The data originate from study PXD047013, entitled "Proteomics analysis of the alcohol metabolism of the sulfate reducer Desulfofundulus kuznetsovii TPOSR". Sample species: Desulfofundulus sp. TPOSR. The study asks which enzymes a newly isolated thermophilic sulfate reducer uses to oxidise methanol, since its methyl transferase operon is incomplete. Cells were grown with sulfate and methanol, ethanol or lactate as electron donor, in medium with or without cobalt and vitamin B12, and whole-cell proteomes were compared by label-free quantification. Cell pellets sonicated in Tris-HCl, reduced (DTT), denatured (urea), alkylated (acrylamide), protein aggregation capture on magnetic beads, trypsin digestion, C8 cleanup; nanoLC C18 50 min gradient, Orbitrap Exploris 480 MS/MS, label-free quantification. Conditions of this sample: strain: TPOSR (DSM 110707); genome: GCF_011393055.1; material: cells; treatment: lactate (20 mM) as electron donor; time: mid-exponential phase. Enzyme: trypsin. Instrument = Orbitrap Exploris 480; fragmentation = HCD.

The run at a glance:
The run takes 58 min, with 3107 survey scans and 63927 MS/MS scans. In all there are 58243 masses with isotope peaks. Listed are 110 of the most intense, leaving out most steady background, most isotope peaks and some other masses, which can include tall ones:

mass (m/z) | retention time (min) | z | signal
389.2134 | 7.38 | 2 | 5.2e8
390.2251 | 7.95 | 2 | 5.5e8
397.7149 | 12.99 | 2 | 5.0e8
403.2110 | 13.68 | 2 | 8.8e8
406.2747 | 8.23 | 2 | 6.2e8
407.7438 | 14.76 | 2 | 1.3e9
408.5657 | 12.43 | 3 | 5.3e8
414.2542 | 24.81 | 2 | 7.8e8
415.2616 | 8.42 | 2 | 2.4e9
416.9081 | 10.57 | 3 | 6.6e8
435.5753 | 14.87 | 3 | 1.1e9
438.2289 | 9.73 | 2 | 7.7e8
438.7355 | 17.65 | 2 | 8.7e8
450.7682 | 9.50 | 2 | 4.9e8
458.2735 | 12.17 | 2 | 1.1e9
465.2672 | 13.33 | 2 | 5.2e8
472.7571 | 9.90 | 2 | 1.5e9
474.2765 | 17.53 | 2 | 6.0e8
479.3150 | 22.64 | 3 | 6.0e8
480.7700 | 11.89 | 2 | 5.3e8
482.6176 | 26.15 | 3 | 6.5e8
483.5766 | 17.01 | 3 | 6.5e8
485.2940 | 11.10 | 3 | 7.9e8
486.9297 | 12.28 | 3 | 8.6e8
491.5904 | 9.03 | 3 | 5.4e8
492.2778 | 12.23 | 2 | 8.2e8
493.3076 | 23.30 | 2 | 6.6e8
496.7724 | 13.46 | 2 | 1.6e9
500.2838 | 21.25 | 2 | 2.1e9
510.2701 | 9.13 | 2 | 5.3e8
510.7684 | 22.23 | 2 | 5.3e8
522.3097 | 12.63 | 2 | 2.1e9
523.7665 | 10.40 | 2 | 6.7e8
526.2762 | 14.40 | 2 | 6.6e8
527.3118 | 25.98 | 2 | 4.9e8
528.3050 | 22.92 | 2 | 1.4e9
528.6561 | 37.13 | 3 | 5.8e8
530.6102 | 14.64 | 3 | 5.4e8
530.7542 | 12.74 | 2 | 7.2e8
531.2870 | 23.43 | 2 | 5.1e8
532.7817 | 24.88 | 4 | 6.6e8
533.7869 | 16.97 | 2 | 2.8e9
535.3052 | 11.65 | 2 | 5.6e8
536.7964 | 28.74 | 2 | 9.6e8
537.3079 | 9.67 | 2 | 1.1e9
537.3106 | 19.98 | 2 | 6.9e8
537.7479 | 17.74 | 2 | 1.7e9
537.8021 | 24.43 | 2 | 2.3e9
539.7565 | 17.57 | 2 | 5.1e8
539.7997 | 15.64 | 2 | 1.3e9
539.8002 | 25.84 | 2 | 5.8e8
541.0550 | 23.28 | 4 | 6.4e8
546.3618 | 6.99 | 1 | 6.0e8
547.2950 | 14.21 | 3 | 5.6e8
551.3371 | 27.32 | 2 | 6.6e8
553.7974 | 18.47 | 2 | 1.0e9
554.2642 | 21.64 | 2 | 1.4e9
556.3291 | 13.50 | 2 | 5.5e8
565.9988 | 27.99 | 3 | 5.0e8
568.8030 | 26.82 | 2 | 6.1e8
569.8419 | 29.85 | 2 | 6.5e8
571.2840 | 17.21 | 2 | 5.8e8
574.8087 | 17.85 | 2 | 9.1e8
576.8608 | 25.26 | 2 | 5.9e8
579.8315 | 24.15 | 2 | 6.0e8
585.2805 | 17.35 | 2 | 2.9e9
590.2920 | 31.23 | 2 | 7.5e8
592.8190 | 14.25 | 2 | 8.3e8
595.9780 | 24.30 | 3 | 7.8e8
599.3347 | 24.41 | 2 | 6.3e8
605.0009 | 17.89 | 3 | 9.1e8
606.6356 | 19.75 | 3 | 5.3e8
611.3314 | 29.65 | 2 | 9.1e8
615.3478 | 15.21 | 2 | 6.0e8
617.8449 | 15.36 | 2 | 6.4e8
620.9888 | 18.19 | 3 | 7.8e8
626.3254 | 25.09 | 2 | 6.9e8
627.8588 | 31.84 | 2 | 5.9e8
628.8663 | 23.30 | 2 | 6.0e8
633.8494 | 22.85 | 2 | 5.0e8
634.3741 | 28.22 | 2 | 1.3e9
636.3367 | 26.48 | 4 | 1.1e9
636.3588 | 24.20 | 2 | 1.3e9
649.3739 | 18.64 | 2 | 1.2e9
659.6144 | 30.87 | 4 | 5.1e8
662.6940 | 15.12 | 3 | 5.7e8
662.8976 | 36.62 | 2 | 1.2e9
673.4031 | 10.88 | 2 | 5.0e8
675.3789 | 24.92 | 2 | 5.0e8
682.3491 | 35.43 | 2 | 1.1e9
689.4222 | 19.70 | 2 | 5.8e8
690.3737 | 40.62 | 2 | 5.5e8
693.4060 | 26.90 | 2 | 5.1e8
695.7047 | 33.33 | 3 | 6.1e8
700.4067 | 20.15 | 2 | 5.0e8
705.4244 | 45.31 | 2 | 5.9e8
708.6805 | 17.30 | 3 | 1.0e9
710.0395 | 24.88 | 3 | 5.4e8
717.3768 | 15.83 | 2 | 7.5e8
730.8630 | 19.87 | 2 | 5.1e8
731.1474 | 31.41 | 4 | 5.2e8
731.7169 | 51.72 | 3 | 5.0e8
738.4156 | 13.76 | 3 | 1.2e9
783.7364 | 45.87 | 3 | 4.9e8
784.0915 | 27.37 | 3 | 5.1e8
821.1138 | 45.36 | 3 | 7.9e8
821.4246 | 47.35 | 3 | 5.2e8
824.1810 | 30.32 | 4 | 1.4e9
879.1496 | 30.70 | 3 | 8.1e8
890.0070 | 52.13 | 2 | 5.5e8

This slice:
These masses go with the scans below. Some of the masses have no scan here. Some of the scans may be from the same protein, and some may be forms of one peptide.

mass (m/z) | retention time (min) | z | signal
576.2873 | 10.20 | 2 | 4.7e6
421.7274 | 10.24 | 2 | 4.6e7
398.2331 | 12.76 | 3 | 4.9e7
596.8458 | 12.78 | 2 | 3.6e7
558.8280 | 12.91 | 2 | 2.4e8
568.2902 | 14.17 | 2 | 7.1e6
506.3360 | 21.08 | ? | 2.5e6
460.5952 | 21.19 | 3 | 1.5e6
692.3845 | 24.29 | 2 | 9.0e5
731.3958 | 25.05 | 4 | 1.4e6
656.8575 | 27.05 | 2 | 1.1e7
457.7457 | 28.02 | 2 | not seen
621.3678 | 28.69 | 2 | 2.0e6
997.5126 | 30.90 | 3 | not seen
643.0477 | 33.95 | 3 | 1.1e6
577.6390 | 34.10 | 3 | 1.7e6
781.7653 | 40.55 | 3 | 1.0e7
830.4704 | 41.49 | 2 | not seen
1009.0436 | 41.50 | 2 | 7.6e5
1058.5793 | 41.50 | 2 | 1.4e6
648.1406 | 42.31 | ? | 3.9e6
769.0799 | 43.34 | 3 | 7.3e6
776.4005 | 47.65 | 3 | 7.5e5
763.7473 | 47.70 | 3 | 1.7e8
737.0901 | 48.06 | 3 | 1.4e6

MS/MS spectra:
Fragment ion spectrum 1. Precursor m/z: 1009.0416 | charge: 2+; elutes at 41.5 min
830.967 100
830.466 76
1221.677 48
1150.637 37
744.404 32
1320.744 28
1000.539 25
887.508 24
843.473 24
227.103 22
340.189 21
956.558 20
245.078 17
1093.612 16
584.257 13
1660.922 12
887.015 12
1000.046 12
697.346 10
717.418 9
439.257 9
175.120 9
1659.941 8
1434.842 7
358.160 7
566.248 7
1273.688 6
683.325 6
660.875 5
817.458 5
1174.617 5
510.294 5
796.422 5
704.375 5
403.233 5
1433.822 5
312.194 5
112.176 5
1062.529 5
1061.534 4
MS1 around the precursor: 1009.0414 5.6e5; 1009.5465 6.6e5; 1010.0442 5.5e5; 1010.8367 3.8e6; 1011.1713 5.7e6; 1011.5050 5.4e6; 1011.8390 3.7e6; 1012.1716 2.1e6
Top candidate: EDIPEIVAGHLVGGQVVER
Assignment confidence: secure, 99%
From: NADH-quinone oxidoreductase subunit F (SAMN02745219_03254, A0A1M6LVU7, Desulfofundulus thermosubterraneus)
Labelled peaks:
175.120 y1
227.103 int. PE
245.078 b2
340.189 int. IPE
358.160 b3
403.233 y3
439.257 int. PEIV
510.294 int. PEIVA
566.248 b5-H2O
584.257 b5
660.875 y13 2+
697.346 b6
717.418 y14 2+
744.404 y7
830.466 y16 2+
830.967 y16 2+ M+1
843.473 y8
887.015 y17 2+
887.508 y17 2+ M+1
956.558 y9
1000.046 parent-H2O 2+
1000.539 parent-NH3 2+
1061.534 b10
1062.529 b10 M+1
1093.612 y10
1150.637 y11
1174.617 b11
1221.677 y12
1273.688 b12
1320.744 y13
1433.822 y14
1659.941 y16

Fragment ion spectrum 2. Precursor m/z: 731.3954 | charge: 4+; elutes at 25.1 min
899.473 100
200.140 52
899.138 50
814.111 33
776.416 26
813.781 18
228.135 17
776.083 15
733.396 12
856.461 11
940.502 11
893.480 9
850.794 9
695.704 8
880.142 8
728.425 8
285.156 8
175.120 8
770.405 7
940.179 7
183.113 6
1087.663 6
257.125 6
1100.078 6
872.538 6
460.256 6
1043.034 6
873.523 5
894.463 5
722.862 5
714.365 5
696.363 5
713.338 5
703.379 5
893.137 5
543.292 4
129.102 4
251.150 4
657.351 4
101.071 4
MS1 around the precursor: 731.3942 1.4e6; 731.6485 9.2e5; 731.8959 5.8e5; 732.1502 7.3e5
Top candidate: no peptide assigned

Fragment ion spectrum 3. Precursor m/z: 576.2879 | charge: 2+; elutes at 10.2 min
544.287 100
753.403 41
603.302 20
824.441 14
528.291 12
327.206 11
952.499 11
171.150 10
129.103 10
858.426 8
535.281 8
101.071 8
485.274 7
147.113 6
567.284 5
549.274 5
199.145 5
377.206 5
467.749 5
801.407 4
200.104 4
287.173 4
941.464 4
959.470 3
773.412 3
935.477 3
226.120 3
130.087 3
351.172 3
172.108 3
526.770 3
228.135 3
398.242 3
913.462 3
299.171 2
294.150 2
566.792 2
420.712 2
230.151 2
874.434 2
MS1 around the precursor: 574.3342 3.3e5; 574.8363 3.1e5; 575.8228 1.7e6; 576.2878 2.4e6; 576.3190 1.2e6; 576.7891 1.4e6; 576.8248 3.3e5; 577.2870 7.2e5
Top candidate: GRGGAGFPTGM[Oxidation]K
Assignment confidence: probable, 90%
From: NADH-quinone oxidoreductase subunit F (SAMN02745219_03254, A0A1M6LVU7, Desulfofundulus thermosubterraneus)
Labelled peaks:
129.103 y1-H2O
130.087 y1-NH3
147.113 y1
230.151 y2-CH4SO
287.173 y3-CH4SO
294.150 y2
351.172 y3
420.712 b10-H2O 2+
485.274 y5-CH4SO
544.287 parent-CH4SO 2+
549.274 y5
567.284 parent-H2O 2+
603.302 b7
773.412 a9
801.407 b9
858.426 b10
941.464 b11-CH4SO

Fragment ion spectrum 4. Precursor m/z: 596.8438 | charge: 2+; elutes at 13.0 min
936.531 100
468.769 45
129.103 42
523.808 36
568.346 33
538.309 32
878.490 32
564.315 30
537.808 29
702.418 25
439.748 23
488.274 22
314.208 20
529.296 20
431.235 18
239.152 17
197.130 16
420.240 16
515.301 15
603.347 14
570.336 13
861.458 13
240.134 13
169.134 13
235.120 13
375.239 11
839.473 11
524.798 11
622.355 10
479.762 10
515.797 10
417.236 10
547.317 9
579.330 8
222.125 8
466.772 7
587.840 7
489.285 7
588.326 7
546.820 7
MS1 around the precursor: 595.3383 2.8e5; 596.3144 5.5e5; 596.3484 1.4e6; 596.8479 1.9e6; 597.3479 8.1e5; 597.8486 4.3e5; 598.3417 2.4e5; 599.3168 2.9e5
Top candidate: KQPHVIDISR
Assignment confidence: secure, 99%
From: NADH-quinone oxidoreductase subunit F (SAMN02745219_03254, A0A1M6LVU7, Desulfofundulus thermosubterraneus)
Labelled peaks:
239.152 b2-H2O
240.134 b2-NH3
375.239 y3
420.240 y7 2+
468.769 y8 2+
587.840 parent-H2O 2+
588.326 parent-NH3 2+
603.347 y5
702.418 y6
839.473 y7
936.531 y8

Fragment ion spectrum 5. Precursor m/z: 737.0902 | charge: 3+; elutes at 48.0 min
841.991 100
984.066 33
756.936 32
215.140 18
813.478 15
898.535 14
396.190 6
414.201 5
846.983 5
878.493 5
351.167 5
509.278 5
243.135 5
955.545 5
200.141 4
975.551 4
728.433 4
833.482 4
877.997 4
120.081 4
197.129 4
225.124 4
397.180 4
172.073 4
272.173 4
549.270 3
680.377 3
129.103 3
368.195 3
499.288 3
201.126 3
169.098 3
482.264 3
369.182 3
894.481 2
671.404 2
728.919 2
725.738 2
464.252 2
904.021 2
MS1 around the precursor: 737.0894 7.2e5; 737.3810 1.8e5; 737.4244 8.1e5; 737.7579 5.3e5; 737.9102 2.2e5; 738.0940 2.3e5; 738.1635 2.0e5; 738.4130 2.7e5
Top candidate: E[Methyl]VGNIGLGNAVTSLAQLINRR
Assignment confidence: uncertain, 40%
From: CheY-P-specific phosphatase CheC (GFC01_03855, A0A6N7IP88, Desulfofundulus thermobenzoicus), if the peptide is right
Labelled peaks:
172.073 int. GN
201.126 int. VT
215.140 a2
225.124 b2-H2O
243.135 b2
396.190 b4-H2O
414.201 b4
509.278 b5-H2O
671.404 y12 2+
728.433 y13 2+
756.936 y14 2+
813.478 y15 2+
833.482 y16-NH3 2+
841.991 y16 2+
898.535 y17 2+
955.545 y18 2+
975.551 y19-NH3 2+
984.066 y19 2+

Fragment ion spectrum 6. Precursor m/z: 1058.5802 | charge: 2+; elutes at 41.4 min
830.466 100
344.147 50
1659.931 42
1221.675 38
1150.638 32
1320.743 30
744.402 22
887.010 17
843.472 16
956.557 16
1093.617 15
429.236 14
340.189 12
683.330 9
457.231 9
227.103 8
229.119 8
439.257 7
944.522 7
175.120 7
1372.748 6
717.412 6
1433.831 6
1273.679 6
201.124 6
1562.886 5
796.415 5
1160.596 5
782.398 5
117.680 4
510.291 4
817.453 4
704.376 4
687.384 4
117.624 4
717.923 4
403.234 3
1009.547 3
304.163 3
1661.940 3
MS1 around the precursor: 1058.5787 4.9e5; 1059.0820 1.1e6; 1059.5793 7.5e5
Relative to scan 1, the neutral mass is about 99.08 Da heavier. The two peak together, so the shorter may have broken off the longer in the ion source. Recurring here: that scan's y11, y12, y13, y14, y14 2+, y16, y16 2+ and y17 2+. Shifted by that mass: that scan's b2 to 344.147 (b3 here), b3 to 457.231 (b4 here), b5 to 683.330 (b6 here), b6 to 796.415 (b7 here), b10 to 1160.596 (b11 here).
Top candidate: VEDIPEIVAGHLVGGQVVER
Assignment confidence: secure, 99%
From: NADH-quinone oxidoreductase subunit F (SAMN02745219_03254, A0A1M6LVU7, Desulfofundulus thermosubterraneus)
Labelled peaks:
175.120 y1
201.124 a2
227.103 int. PE
229.119 b2
304.163 y2
340.189 int. IPE
344.147 b3
403.234 y3
429.236 a4
439.257 int. PEIV
457.231 b4
510.291 int. PEIVA
683.330 b6
687.384 y6
717.412 y14 2+
744.402 y7
796.415 b7
830.466 y16 2+
843.472 y8
887.010 y17 2+
944.522 y18 2+
956.557 y9
1093.617 y10
1150.638 y11
1160.596 b11
1221.675 y12
1273.679 b12
1320.743 y13
1372.748 b13
1433.831 y14
1562.886 y15
1659.931 y16

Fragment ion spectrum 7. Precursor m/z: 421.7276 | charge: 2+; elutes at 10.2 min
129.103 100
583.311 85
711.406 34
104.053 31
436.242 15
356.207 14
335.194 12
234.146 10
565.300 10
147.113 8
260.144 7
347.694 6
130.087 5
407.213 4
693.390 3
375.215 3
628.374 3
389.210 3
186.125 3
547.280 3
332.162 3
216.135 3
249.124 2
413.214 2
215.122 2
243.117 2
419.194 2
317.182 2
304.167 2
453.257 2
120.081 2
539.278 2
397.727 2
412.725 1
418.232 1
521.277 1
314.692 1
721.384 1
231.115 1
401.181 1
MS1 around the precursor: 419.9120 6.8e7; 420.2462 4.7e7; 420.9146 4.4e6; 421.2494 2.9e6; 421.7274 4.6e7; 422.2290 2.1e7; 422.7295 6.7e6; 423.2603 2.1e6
Top candidate: MKFTTSK
Assignment confidence: secure, 99%
From: Beta sliding clamp (SAMN02745219_00792, A0A1M6D1A6, Desulfofundulus thermosubterraneus)
Labelled peaks:
104.053 imm. M
120.081 imm. F
129.103 y1-H2O
130.087 y1-NH3
147.113 y1
216.135 y2-H2O
231.115 int. FT-H2O
234.146 y2
243.117 b2-NH3
249.124 int. FT
260.144 b2
317.182 y3-H2O
335.194 y3
347.694 y6-NH3 2+
356.207 y6 2+
407.213 b3
412.725 parent-H2O 2+
413.214 parent-NH3 2+
418.232 y4-H2O
436.242 y4
565.300 y5-H2O
583.311 y5
693.390 y6-H2O
711.406 y6

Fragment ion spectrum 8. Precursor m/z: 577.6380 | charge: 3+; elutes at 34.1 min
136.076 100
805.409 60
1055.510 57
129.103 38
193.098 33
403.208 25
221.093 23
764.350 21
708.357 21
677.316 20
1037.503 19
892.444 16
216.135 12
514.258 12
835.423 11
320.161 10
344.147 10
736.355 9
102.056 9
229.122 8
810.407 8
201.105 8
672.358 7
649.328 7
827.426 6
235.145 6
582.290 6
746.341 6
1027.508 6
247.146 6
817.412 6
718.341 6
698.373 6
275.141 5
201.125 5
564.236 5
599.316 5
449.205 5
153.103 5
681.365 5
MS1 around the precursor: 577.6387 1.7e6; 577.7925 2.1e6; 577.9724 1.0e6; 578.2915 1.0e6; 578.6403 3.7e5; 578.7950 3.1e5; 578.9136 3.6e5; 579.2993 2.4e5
Top candidate: VNNTGLVEVPMGITMR
Assignment confidence: probable, 90%
From: NADH-quinone oxidoreductase subunit F (SAMN02745219_03254, A0A1M6LVU7, Desulfofundulus thermosubterraneus)
Labelled peaks:
102.056 imm. E
403.208 y7 2+
582.290 b6-NH3
599.316 b6
681.365 b7-NH3
708.357 y6
805.409 y7
810.407 b8-NH3
827.426 b8

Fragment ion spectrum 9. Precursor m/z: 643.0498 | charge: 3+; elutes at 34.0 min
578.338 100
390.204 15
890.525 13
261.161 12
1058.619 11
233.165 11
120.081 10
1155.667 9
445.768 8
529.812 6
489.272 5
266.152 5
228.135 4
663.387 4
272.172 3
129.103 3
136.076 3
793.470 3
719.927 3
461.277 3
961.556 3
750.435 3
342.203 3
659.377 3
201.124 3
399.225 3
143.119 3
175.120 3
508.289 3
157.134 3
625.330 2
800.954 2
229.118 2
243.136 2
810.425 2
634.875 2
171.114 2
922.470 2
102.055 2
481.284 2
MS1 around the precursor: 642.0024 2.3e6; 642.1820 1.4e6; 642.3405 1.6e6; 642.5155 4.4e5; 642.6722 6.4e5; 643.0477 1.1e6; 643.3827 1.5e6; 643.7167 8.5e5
Top candidate: not identified

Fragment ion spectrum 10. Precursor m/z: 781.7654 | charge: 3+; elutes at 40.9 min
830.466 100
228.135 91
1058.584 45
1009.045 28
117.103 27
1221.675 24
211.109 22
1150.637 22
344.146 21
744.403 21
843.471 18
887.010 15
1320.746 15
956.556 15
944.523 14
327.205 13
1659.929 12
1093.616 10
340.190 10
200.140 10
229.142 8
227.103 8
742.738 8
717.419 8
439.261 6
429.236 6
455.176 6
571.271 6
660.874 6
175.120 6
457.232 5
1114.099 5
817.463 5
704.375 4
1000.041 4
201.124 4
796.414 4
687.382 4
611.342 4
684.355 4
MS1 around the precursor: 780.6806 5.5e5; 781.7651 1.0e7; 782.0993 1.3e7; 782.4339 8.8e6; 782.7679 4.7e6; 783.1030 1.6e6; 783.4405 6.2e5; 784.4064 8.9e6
Against scan 6, this peptide measures about 227.13 Da heavier. Shared peaks include that scan's y11, y12, y13, y14 2+, y16, y16 2+, y17 2+ and y18 2+. Shifted by that mass: scan 6's b3 to 571.271 (b5 here), b4 to 684.355 (b6 here).
Top candidate: VQVEDIPEIVAGHLVGGQVVER
Assignment confidence: secure, 99%
From: NADH-quinone oxidoreductase subunit F (SAMN02745219_03254, A0A1M6LVU7, Desulfofundulus thermosubterraneus)
Labelled peaks:
175.120 y1
200.140 a2
211.109 b2-NH3
227.103 int. PE
228.135 b2
327.205 b3
340.190 int. IPE
344.146 int. VED
457.232 int. VEDI
571.271 b5
611.342 y12 2+
660.874 y13 2+
684.355 b6
687.382 y6
717.419 y14 2+
744.403 y7
830.466 y16 2+
843.471 y8
887.010 y17 2+
944.523 y18 2+
956.556 y9
1000.041 y19-H2O 2+
1009.045 y19 2+
1058.584 y20 2+
1093.616 y10
1114.099 y21-NH3 2+
1150.637 y11
1221.675 y12
1320.746 y13
1659.929 y16

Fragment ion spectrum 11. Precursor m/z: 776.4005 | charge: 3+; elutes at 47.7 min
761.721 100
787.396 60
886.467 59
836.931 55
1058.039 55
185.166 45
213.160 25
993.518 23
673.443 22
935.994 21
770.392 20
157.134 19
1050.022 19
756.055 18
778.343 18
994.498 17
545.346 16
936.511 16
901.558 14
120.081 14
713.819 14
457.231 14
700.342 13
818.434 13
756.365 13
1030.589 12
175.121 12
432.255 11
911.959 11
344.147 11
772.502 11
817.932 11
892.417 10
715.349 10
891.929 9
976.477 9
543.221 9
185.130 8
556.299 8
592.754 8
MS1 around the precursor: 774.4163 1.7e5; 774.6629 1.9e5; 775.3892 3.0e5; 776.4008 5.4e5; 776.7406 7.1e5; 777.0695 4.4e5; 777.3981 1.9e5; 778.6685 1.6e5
Top candidate: ALFEMTPEQVIEEVKISGLR with a potassium ion in place of a proton (+37.956 Da); the site is not settled
Assignment confidence: uncertain, 40%
From: NADH-quinone oxidoreductase subunit F (SAMN02745219_03254, A0A1M6LVU7, Desulfofundulus thermosubterraneus), if the peptide is right
Labelled peaks:
120.081 imm. F
157.134 a2
175.121 y1
185.130 b2
432.255 y4
545.346 y5
673.443 y6
770.392 parent-H2O 3+
772.502 y7
817.932 y14 2+
818.434 y14 2+ M+1
891.929 b15 2+
901.558 y8
1030.589 y9

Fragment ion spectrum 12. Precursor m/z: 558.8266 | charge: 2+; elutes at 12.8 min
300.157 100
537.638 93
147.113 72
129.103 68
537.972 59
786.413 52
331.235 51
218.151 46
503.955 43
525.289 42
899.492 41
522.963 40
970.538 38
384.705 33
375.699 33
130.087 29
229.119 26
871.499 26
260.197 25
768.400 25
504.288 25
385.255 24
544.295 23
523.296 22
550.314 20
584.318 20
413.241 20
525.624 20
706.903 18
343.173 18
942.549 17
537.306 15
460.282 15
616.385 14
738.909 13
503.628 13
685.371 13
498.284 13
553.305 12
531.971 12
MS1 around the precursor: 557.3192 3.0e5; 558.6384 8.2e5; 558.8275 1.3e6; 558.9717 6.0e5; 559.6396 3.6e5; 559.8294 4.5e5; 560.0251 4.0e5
Top candidate: RADIQTTLAK
Assignment confidence: secure, 99%
From: CRISPR-associated protein (GFC01_14275, A0A6N7ITM4, Desulfofundulus thermobenzoicus)
Labelled peaks:
129.103 y1-H2O
130.087 y1-NH3
147.113 y1
218.151 y2
300.157 int. ADI
331.235 y3
343.173 b3
384.705 b7-H2O 2+
550.314 parent-NH3 2+
584.318 b5
685.371 b6
768.400 b7-H2O
786.413 b7
871.499 y8-H2O
899.492 b8
970.538 b9

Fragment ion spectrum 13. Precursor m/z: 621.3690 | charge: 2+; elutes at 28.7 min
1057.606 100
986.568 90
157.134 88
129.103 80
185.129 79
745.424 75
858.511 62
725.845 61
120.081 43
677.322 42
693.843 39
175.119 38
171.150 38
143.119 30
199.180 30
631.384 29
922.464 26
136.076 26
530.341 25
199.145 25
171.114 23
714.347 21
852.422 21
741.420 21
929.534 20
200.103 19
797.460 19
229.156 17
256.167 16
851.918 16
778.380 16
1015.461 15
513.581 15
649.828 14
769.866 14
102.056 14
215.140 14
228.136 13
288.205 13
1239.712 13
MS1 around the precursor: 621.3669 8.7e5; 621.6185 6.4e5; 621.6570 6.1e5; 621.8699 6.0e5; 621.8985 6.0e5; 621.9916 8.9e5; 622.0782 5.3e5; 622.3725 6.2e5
Top candidate: ALAGALNTELIR
Assignment confidence: secure, 99%
From: MoxR-like ATPase (SAMN02745219_02810, A0A1M6K7R0, Desulfofundulus thermosubterraneus)
Labelled peaks:
102.056 imm. E
157.134 a2
175.119 y1
185.129 b2
200.103 int. AGA
228.136 int. LN
256.167 b3
288.205 y2
631.384 y5
745.424 y6
858.511 y7
929.534 y8
986.568 y9
1057.606 y10

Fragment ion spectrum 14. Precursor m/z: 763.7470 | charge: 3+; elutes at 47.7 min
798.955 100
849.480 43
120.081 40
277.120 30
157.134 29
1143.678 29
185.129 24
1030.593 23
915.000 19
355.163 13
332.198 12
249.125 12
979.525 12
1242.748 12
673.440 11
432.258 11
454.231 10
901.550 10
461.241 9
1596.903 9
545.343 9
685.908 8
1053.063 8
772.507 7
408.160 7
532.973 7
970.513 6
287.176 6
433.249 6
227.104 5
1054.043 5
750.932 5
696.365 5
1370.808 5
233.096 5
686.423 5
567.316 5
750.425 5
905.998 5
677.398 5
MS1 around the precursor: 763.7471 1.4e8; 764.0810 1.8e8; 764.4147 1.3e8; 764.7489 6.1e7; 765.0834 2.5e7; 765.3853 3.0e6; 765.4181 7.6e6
Top candidate: ALFEMTPEQVIEEVKISGLR
Assignment confidence: secure, 99%
From: NADH-quinone oxidoreductase subunit F (SAMN02745219_03254, A0A1M6LVU7, Desulfofundulus thermosubterraneus)
Labelled peaks:
120.081 imm. F
157.134 a2
185.129 b2
227.104 int. PE
233.096 int. MT
249.125 int. FE-CO
277.120 int. FE
332.198 b3
355.163 int. PEQ
408.160 int. FEM
432.258 y4
433.249 a4
454.231 int. PEQV
461.241 b4
545.343 y5
567.316 int. PEQVI
673.440 y6
677.398 y12-NH3 2+
685.908 y12 2+
750.425 y13 2+
750.932 y13 2+ M+1
772.507 y7
798.955 y14 2+
849.480 y15 2+
901.550 y8
905.998 y16-H2O 2+
915.000 y16 2+
970.513 y17-H2O 2+
979.525 y17 2+
1030.593 y9
1053.063 y18 2+
1143.678 y10
1242.748 y11
1370.808 y12
1596.903 y14

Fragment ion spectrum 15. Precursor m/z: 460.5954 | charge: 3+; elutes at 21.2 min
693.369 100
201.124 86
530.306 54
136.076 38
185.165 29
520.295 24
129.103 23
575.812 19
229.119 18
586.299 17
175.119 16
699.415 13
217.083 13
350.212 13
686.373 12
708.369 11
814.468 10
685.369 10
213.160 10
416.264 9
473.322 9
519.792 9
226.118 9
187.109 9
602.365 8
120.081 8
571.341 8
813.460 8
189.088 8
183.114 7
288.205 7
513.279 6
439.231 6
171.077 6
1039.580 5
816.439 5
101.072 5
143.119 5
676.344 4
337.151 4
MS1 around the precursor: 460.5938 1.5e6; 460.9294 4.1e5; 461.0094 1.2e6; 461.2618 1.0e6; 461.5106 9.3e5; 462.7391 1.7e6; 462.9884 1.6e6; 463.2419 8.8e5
Top candidate: IVEPQKVFYTR
Assignment confidence: secure, 98%
From: a variant or close relative of NADH-quinone oxidoreductase subunit F (SAMN02745219_03254, A0A1M6LVU7, Desulfofundulus thermosubterraneus)
Labelled peaks:
101.072 imm. Q
120.081 imm. F
136.076 imm. Y
175.119 y1
185.165 a2
213.160 b2
439.231 y3
519.792 y8 2+
586.299 y4
685.369 y5
813.460 y6

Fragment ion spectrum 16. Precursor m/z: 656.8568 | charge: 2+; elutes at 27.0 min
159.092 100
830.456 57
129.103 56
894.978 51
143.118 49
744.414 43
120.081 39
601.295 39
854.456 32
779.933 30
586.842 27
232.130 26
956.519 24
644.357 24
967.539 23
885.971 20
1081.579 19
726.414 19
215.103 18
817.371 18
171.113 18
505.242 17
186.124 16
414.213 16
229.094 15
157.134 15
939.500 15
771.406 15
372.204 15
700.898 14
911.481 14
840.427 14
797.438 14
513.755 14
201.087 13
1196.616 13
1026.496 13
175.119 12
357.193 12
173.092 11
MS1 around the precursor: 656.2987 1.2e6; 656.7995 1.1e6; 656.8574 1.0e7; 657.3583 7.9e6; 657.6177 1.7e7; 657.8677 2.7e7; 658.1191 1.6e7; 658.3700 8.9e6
Top candidate: GLWGKPTNINNV
Assignment confidence: favoured, 80%
Not ruled out: GLWGKPTNLNNV (outside chance, 20%)
I/L variants: identical fragment masses.
From: NADH-quinone oxidoreductase subunit F (SAMN02745219_03254, A0A1M6LVU7, Desulfofundulus thermosubterraneus)
Labelled peaks (top candidate):
143.118 a2
159.092 imm. W
171.113 b2
215.103 y2-NH3
232.130 y2
357.193 b3
372.204 int. WGK
414.213 b4
771.406 y7
854.456 b8
939.500 y9-NH3
956.519 y9
967.539 b9
1081.579 b10

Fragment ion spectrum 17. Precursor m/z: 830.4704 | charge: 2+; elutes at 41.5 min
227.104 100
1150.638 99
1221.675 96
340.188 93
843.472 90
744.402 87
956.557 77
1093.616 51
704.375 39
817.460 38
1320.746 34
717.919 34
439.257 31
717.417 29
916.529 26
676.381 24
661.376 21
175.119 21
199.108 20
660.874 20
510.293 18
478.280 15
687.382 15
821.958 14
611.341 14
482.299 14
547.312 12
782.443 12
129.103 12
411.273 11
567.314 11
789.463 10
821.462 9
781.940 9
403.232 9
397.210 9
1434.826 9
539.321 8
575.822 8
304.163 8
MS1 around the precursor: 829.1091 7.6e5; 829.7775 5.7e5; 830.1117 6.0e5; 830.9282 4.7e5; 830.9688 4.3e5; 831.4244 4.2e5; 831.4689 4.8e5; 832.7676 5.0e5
Relative to scan 1, this peptide measures about 357.14 Da lighter. The peaks in common include scan 1's y8, y9, y10, y11, y12, y13, y13 2+ and y14 2+. Shifted by that mass: scan 1's b10 to 704.375 (b7 here), b11 to 817.460 (b8 here), b12 to 916.529 (b9 here).
Top candidate: PEIVAGHLVGGQVVER
Assignment confidence: secure, 99%
From: NADH-quinone oxidoreductase subunit F (SAMN02745219_03254, A0A1M6LVU7, Desulfofundulus thermosubterraneus)
Labelled peaks:
175.119 y1
199.108 a2
227.104 b2
304.163 y2
340.188 b3
403.232 y3
439.257 b4
482.299 a5
510.293 b5
539.321 a6
547.312 y10 2+
567.314 b6
575.822 y11 2+
611.341 y12 2+
660.874 y13 2+
661.376 y13 2+ M+1
676.381 a7
687.382 y6
704.375 b7
717.417 y14 2+
717.919 y14 2+ M+1
744.402 y7
781.940 y15 2+
782.443 y15 2+ M+1
789.463 a8
817.460 b8
821.462 parent-H2O 2+
821.958 parent-NH3 2+
843.472 y8
916.529 b9
956.557 y9
1093.616 y10
1150.638 y11
1221.675 y12
1320.746 y13

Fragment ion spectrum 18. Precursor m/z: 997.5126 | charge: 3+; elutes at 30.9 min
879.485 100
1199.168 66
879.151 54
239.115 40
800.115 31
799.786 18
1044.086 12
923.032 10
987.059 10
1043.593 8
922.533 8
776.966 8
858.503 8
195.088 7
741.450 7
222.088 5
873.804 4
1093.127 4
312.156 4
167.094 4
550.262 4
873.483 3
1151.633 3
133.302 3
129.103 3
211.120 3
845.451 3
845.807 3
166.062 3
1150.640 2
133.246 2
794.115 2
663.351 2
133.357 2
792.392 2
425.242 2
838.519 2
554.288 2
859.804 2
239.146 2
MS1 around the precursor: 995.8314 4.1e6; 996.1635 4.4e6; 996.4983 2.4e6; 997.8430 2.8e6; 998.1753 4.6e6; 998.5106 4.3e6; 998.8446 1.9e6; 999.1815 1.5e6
Top candidate: no peptide assigned

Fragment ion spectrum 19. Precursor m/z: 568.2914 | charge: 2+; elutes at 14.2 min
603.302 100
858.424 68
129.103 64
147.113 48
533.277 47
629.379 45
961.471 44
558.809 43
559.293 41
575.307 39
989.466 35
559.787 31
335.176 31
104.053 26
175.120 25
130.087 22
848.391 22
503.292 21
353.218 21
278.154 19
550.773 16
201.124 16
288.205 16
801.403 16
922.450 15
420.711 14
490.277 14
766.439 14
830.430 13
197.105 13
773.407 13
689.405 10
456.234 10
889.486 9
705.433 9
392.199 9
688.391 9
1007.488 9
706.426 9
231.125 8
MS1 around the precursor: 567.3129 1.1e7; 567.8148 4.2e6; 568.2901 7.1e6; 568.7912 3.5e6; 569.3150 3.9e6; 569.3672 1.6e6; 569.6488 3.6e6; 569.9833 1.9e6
Against scan 3, this peptide measures about 15.99 Da lighter. The peaks in common include that scan's b7, b9, b10 and y1. Shifted by that mass: scan 3's y2 to 278.154, y3 to 335.176, y5 to 533.277.
Top candidate: GRGGAGFPTGMK
Assignment confidence: secure, 99%
From: NADH-quinone oxidoreductase subunit F (SAMN02745219_03254, A0A1M6LVU7, Desulfofundulus thermosubterraneus)
Labelled peaks:
104.053 imm. M
129.103 y1-H2O
130.087 y1-NH3
147.113 y1
197.105 b2-NH3
278.154 y2
335.176 y3
392.199 b9-H2O 2+
420.711 b10-H2O 2+
456.234 b6
533.277 y5
575.307 a7
603.302 b7
773.407 a9
801.403 b9
830.430 a10
858.424 b10
922.450 y10
961.471 a11
989.466 b11

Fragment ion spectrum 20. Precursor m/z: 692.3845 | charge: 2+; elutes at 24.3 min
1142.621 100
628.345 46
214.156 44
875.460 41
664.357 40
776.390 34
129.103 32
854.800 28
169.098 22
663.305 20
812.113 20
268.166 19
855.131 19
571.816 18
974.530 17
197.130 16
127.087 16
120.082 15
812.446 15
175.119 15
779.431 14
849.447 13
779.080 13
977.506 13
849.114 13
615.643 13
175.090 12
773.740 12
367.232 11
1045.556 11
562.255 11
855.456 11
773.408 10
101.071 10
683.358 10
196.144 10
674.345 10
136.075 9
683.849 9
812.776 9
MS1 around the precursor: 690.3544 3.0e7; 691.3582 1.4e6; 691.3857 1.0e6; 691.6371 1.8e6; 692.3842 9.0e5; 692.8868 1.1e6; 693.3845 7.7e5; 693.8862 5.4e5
Top candidate: QIPAVVLTSNGER
Assignment confidence: secure, 99%
From: MoxR-like ATPase (SAMN02745219_02810, A0A1M6K7R0, Desulfofundulus thermosubterraneus)
Labelled peaks:
101.071 a1
169.098 int. PA
175.119 y1
214.156 a2
268.166 int. PAV
367.232 int. PAVV
562.255 y5
571.816 y11 2+
628.345 y12 2+
663.305 y6
776.390 y7
875.460 y8
974.530 y9
1045.556 y10
1142.621 y11

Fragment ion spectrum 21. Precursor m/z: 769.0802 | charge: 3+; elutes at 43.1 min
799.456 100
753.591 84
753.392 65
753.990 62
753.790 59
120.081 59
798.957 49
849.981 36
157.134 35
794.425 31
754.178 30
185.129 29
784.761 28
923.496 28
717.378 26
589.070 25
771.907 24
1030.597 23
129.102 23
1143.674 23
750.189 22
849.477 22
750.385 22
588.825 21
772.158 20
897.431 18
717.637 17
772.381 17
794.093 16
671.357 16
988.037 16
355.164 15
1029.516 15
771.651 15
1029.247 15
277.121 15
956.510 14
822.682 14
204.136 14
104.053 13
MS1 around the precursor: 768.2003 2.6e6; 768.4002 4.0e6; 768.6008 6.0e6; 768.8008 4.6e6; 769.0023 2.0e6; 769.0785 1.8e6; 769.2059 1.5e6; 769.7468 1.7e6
Against scan 14, the neutral mass is about 16.00 Da heavier. Shared peaks include that scan's b2, y9, y10, y14 2+ and y15 2+.
Top candidate: ALFEM[Oxidation]TPEQVIEEVKISGLR
Assignment confidence: probable, 90%
From: NADH-quinone oxidoreductase subunit F (SAMN02745219_03254, A0A1M6LVU7, Desulfofundulus thermosubterraneus)
Labelled peaks:
104.053 imm. M
120.081 imm. F
157.134 a2
185.129 b2
355.164 int. PEQ
798.957 y14 2+
849.477 y15 2+
849.981 y15 2+ M+1
1030.597 y9
1143.674 y10

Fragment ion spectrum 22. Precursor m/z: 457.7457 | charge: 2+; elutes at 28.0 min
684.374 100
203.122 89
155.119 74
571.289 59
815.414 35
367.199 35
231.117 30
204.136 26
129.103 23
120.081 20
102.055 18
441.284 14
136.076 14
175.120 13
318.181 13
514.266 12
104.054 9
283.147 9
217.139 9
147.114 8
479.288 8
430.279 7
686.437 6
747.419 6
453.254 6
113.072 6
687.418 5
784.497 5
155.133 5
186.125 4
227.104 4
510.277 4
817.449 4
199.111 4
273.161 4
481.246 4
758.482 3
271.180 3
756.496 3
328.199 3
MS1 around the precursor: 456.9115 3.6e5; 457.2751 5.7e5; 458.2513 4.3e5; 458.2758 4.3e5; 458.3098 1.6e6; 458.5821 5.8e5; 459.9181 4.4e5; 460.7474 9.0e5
Top candidate: VMLGFYGK
Assignment confidence: secure, 99%
From: ThiS family protein (SAMN02745219_01160, A0A1M6E9R7, Desulfofundulus thermosubterraneus)
Labelled peaks:
104.054 imm. M
120.081 imm. F
129.103 y1-H2O
136.076 imm. Y
147.114 y1
186.125 y2-H2O
203.122 a2
204.136 y2
231.117 b2
318.181 int. LGF
367.199 y3
481.246 int. LGFY
514.266 y4
571.289 y5
684.374 y6
815.414 y7

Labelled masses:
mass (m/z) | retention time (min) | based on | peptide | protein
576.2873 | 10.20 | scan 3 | GRGGAGFPTGM[Oxidation]K | NADH-quinone oxidoreductase subunit F (A0A1M6LVU7)
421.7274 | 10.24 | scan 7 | MKFTTSK | Beta sliding clamp (A0A1M6D1A6)
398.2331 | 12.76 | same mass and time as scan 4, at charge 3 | KQPHVIDISR | NADH-quinone oxidoreductase subunit F (A0A1M6LVU7)
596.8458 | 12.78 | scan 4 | KQPHVIDISR | NADH-quinone oxidoreductase subunit F (A0A1M6LVU7)
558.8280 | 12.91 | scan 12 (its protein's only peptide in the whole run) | RADIQTTLAK | CRISPR-associated protein (A0A6N7ITM4) (rests on one peptide)
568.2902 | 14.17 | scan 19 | GRGGAGFPTGMK | NADH-quinone oxidoreductase subunit F (A0A1M6LVU7)
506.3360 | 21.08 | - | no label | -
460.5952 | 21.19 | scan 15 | IVEPQKVFYTR | a variant or close relative of NADH-quinone oxidoreductase subunit F (A0A1M6LVU7)
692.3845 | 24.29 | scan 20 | QIPAVVLTSNGER | MoxR-like ATPase (A0A1M6K7R0)
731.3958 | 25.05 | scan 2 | no label | -
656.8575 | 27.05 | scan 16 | GLWGKPTNINNV (I or L uncertain) | NADH-quinone oxidoreductase subunit F (A0A1M6LVU7)
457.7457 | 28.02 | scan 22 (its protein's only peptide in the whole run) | VMLGFYGK | ThiS family protein (A0A1M6E9R7) (rests on one peptide)
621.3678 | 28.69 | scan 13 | ALAGALNTELIR | MoxR-like ATPase (A0A1M6K7R0)
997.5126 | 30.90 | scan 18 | no label | -
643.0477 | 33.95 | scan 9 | no label | -
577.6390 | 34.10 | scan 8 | VNNTGLVEVPMGITMR | NADH-quinone oxidoreductase subunit F (A0A1M6LVU7)
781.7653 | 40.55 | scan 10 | VQVEDIPEIVAGHLVGGQVVER | NADH-quinone oxidoreductase subunit F (A0A1M6LVU7)
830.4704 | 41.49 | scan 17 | PEIVAGHLVGGQVVER | NADH-quinone oxidoreductase subunit F (A0A1M6LVU7)
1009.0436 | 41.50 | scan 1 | EDIPEIVAGHLVGGQVVER | NADH-quinone oxidoreductase subunit F (A0A1M6LVU7)
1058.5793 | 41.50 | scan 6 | VEDIPEIVAGHLVGGQVVER | NADH-quinone oxidoreductase subunit F (A0A1M6LVU7)
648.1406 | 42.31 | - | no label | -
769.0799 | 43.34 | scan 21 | ALFEM[Oxidation]TPEQVIEEVKISGLR | NADH-quinone oxidoreductase subunit F (A0A1M6LVU7)
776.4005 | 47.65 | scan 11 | ALFEMTPEQVIEEVKISGLR and a potassium ion in place of a proton (+37.956 Da), position not fixed by the fragments (only a guess) | NADH-quinone oxidoreductase subunit F (A0A1M6LVU7), if the peptide is right
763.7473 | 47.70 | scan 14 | ALFEMTPEQVIEEVKISGLR | NADH-quinone oxidoreductase subunit F (A0A1M6LVU7)
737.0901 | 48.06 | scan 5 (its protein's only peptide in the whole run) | E[Methyl]VGNIGLGNAVTSLAQLINRR (only a guess) | CheY-P-specific phosphatase CheC (A0A6N7IP88), if the peptide is right (rests on one peptide)

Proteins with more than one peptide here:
- Scans 1, 3, 4, 6, 8, 10, 14, 15, 16, 17, 19 and 21: 10 peptides of NADH-quinone oxidoreductase subunit F (SAMN02745219_03254, A0A1M6LVU7, Desulfofundulus thermosubterraneus) or of its close relatives. Scan 11 may belong here too.
- Scans 13 and 20: 2 peptides of MoxR-like ATPase (SAMN02745219_02810, A0A1M6K7R0, Desulfofundulus thermosubterraneus). These scans cover residues 53-64 and 165-177 of its 313 residues.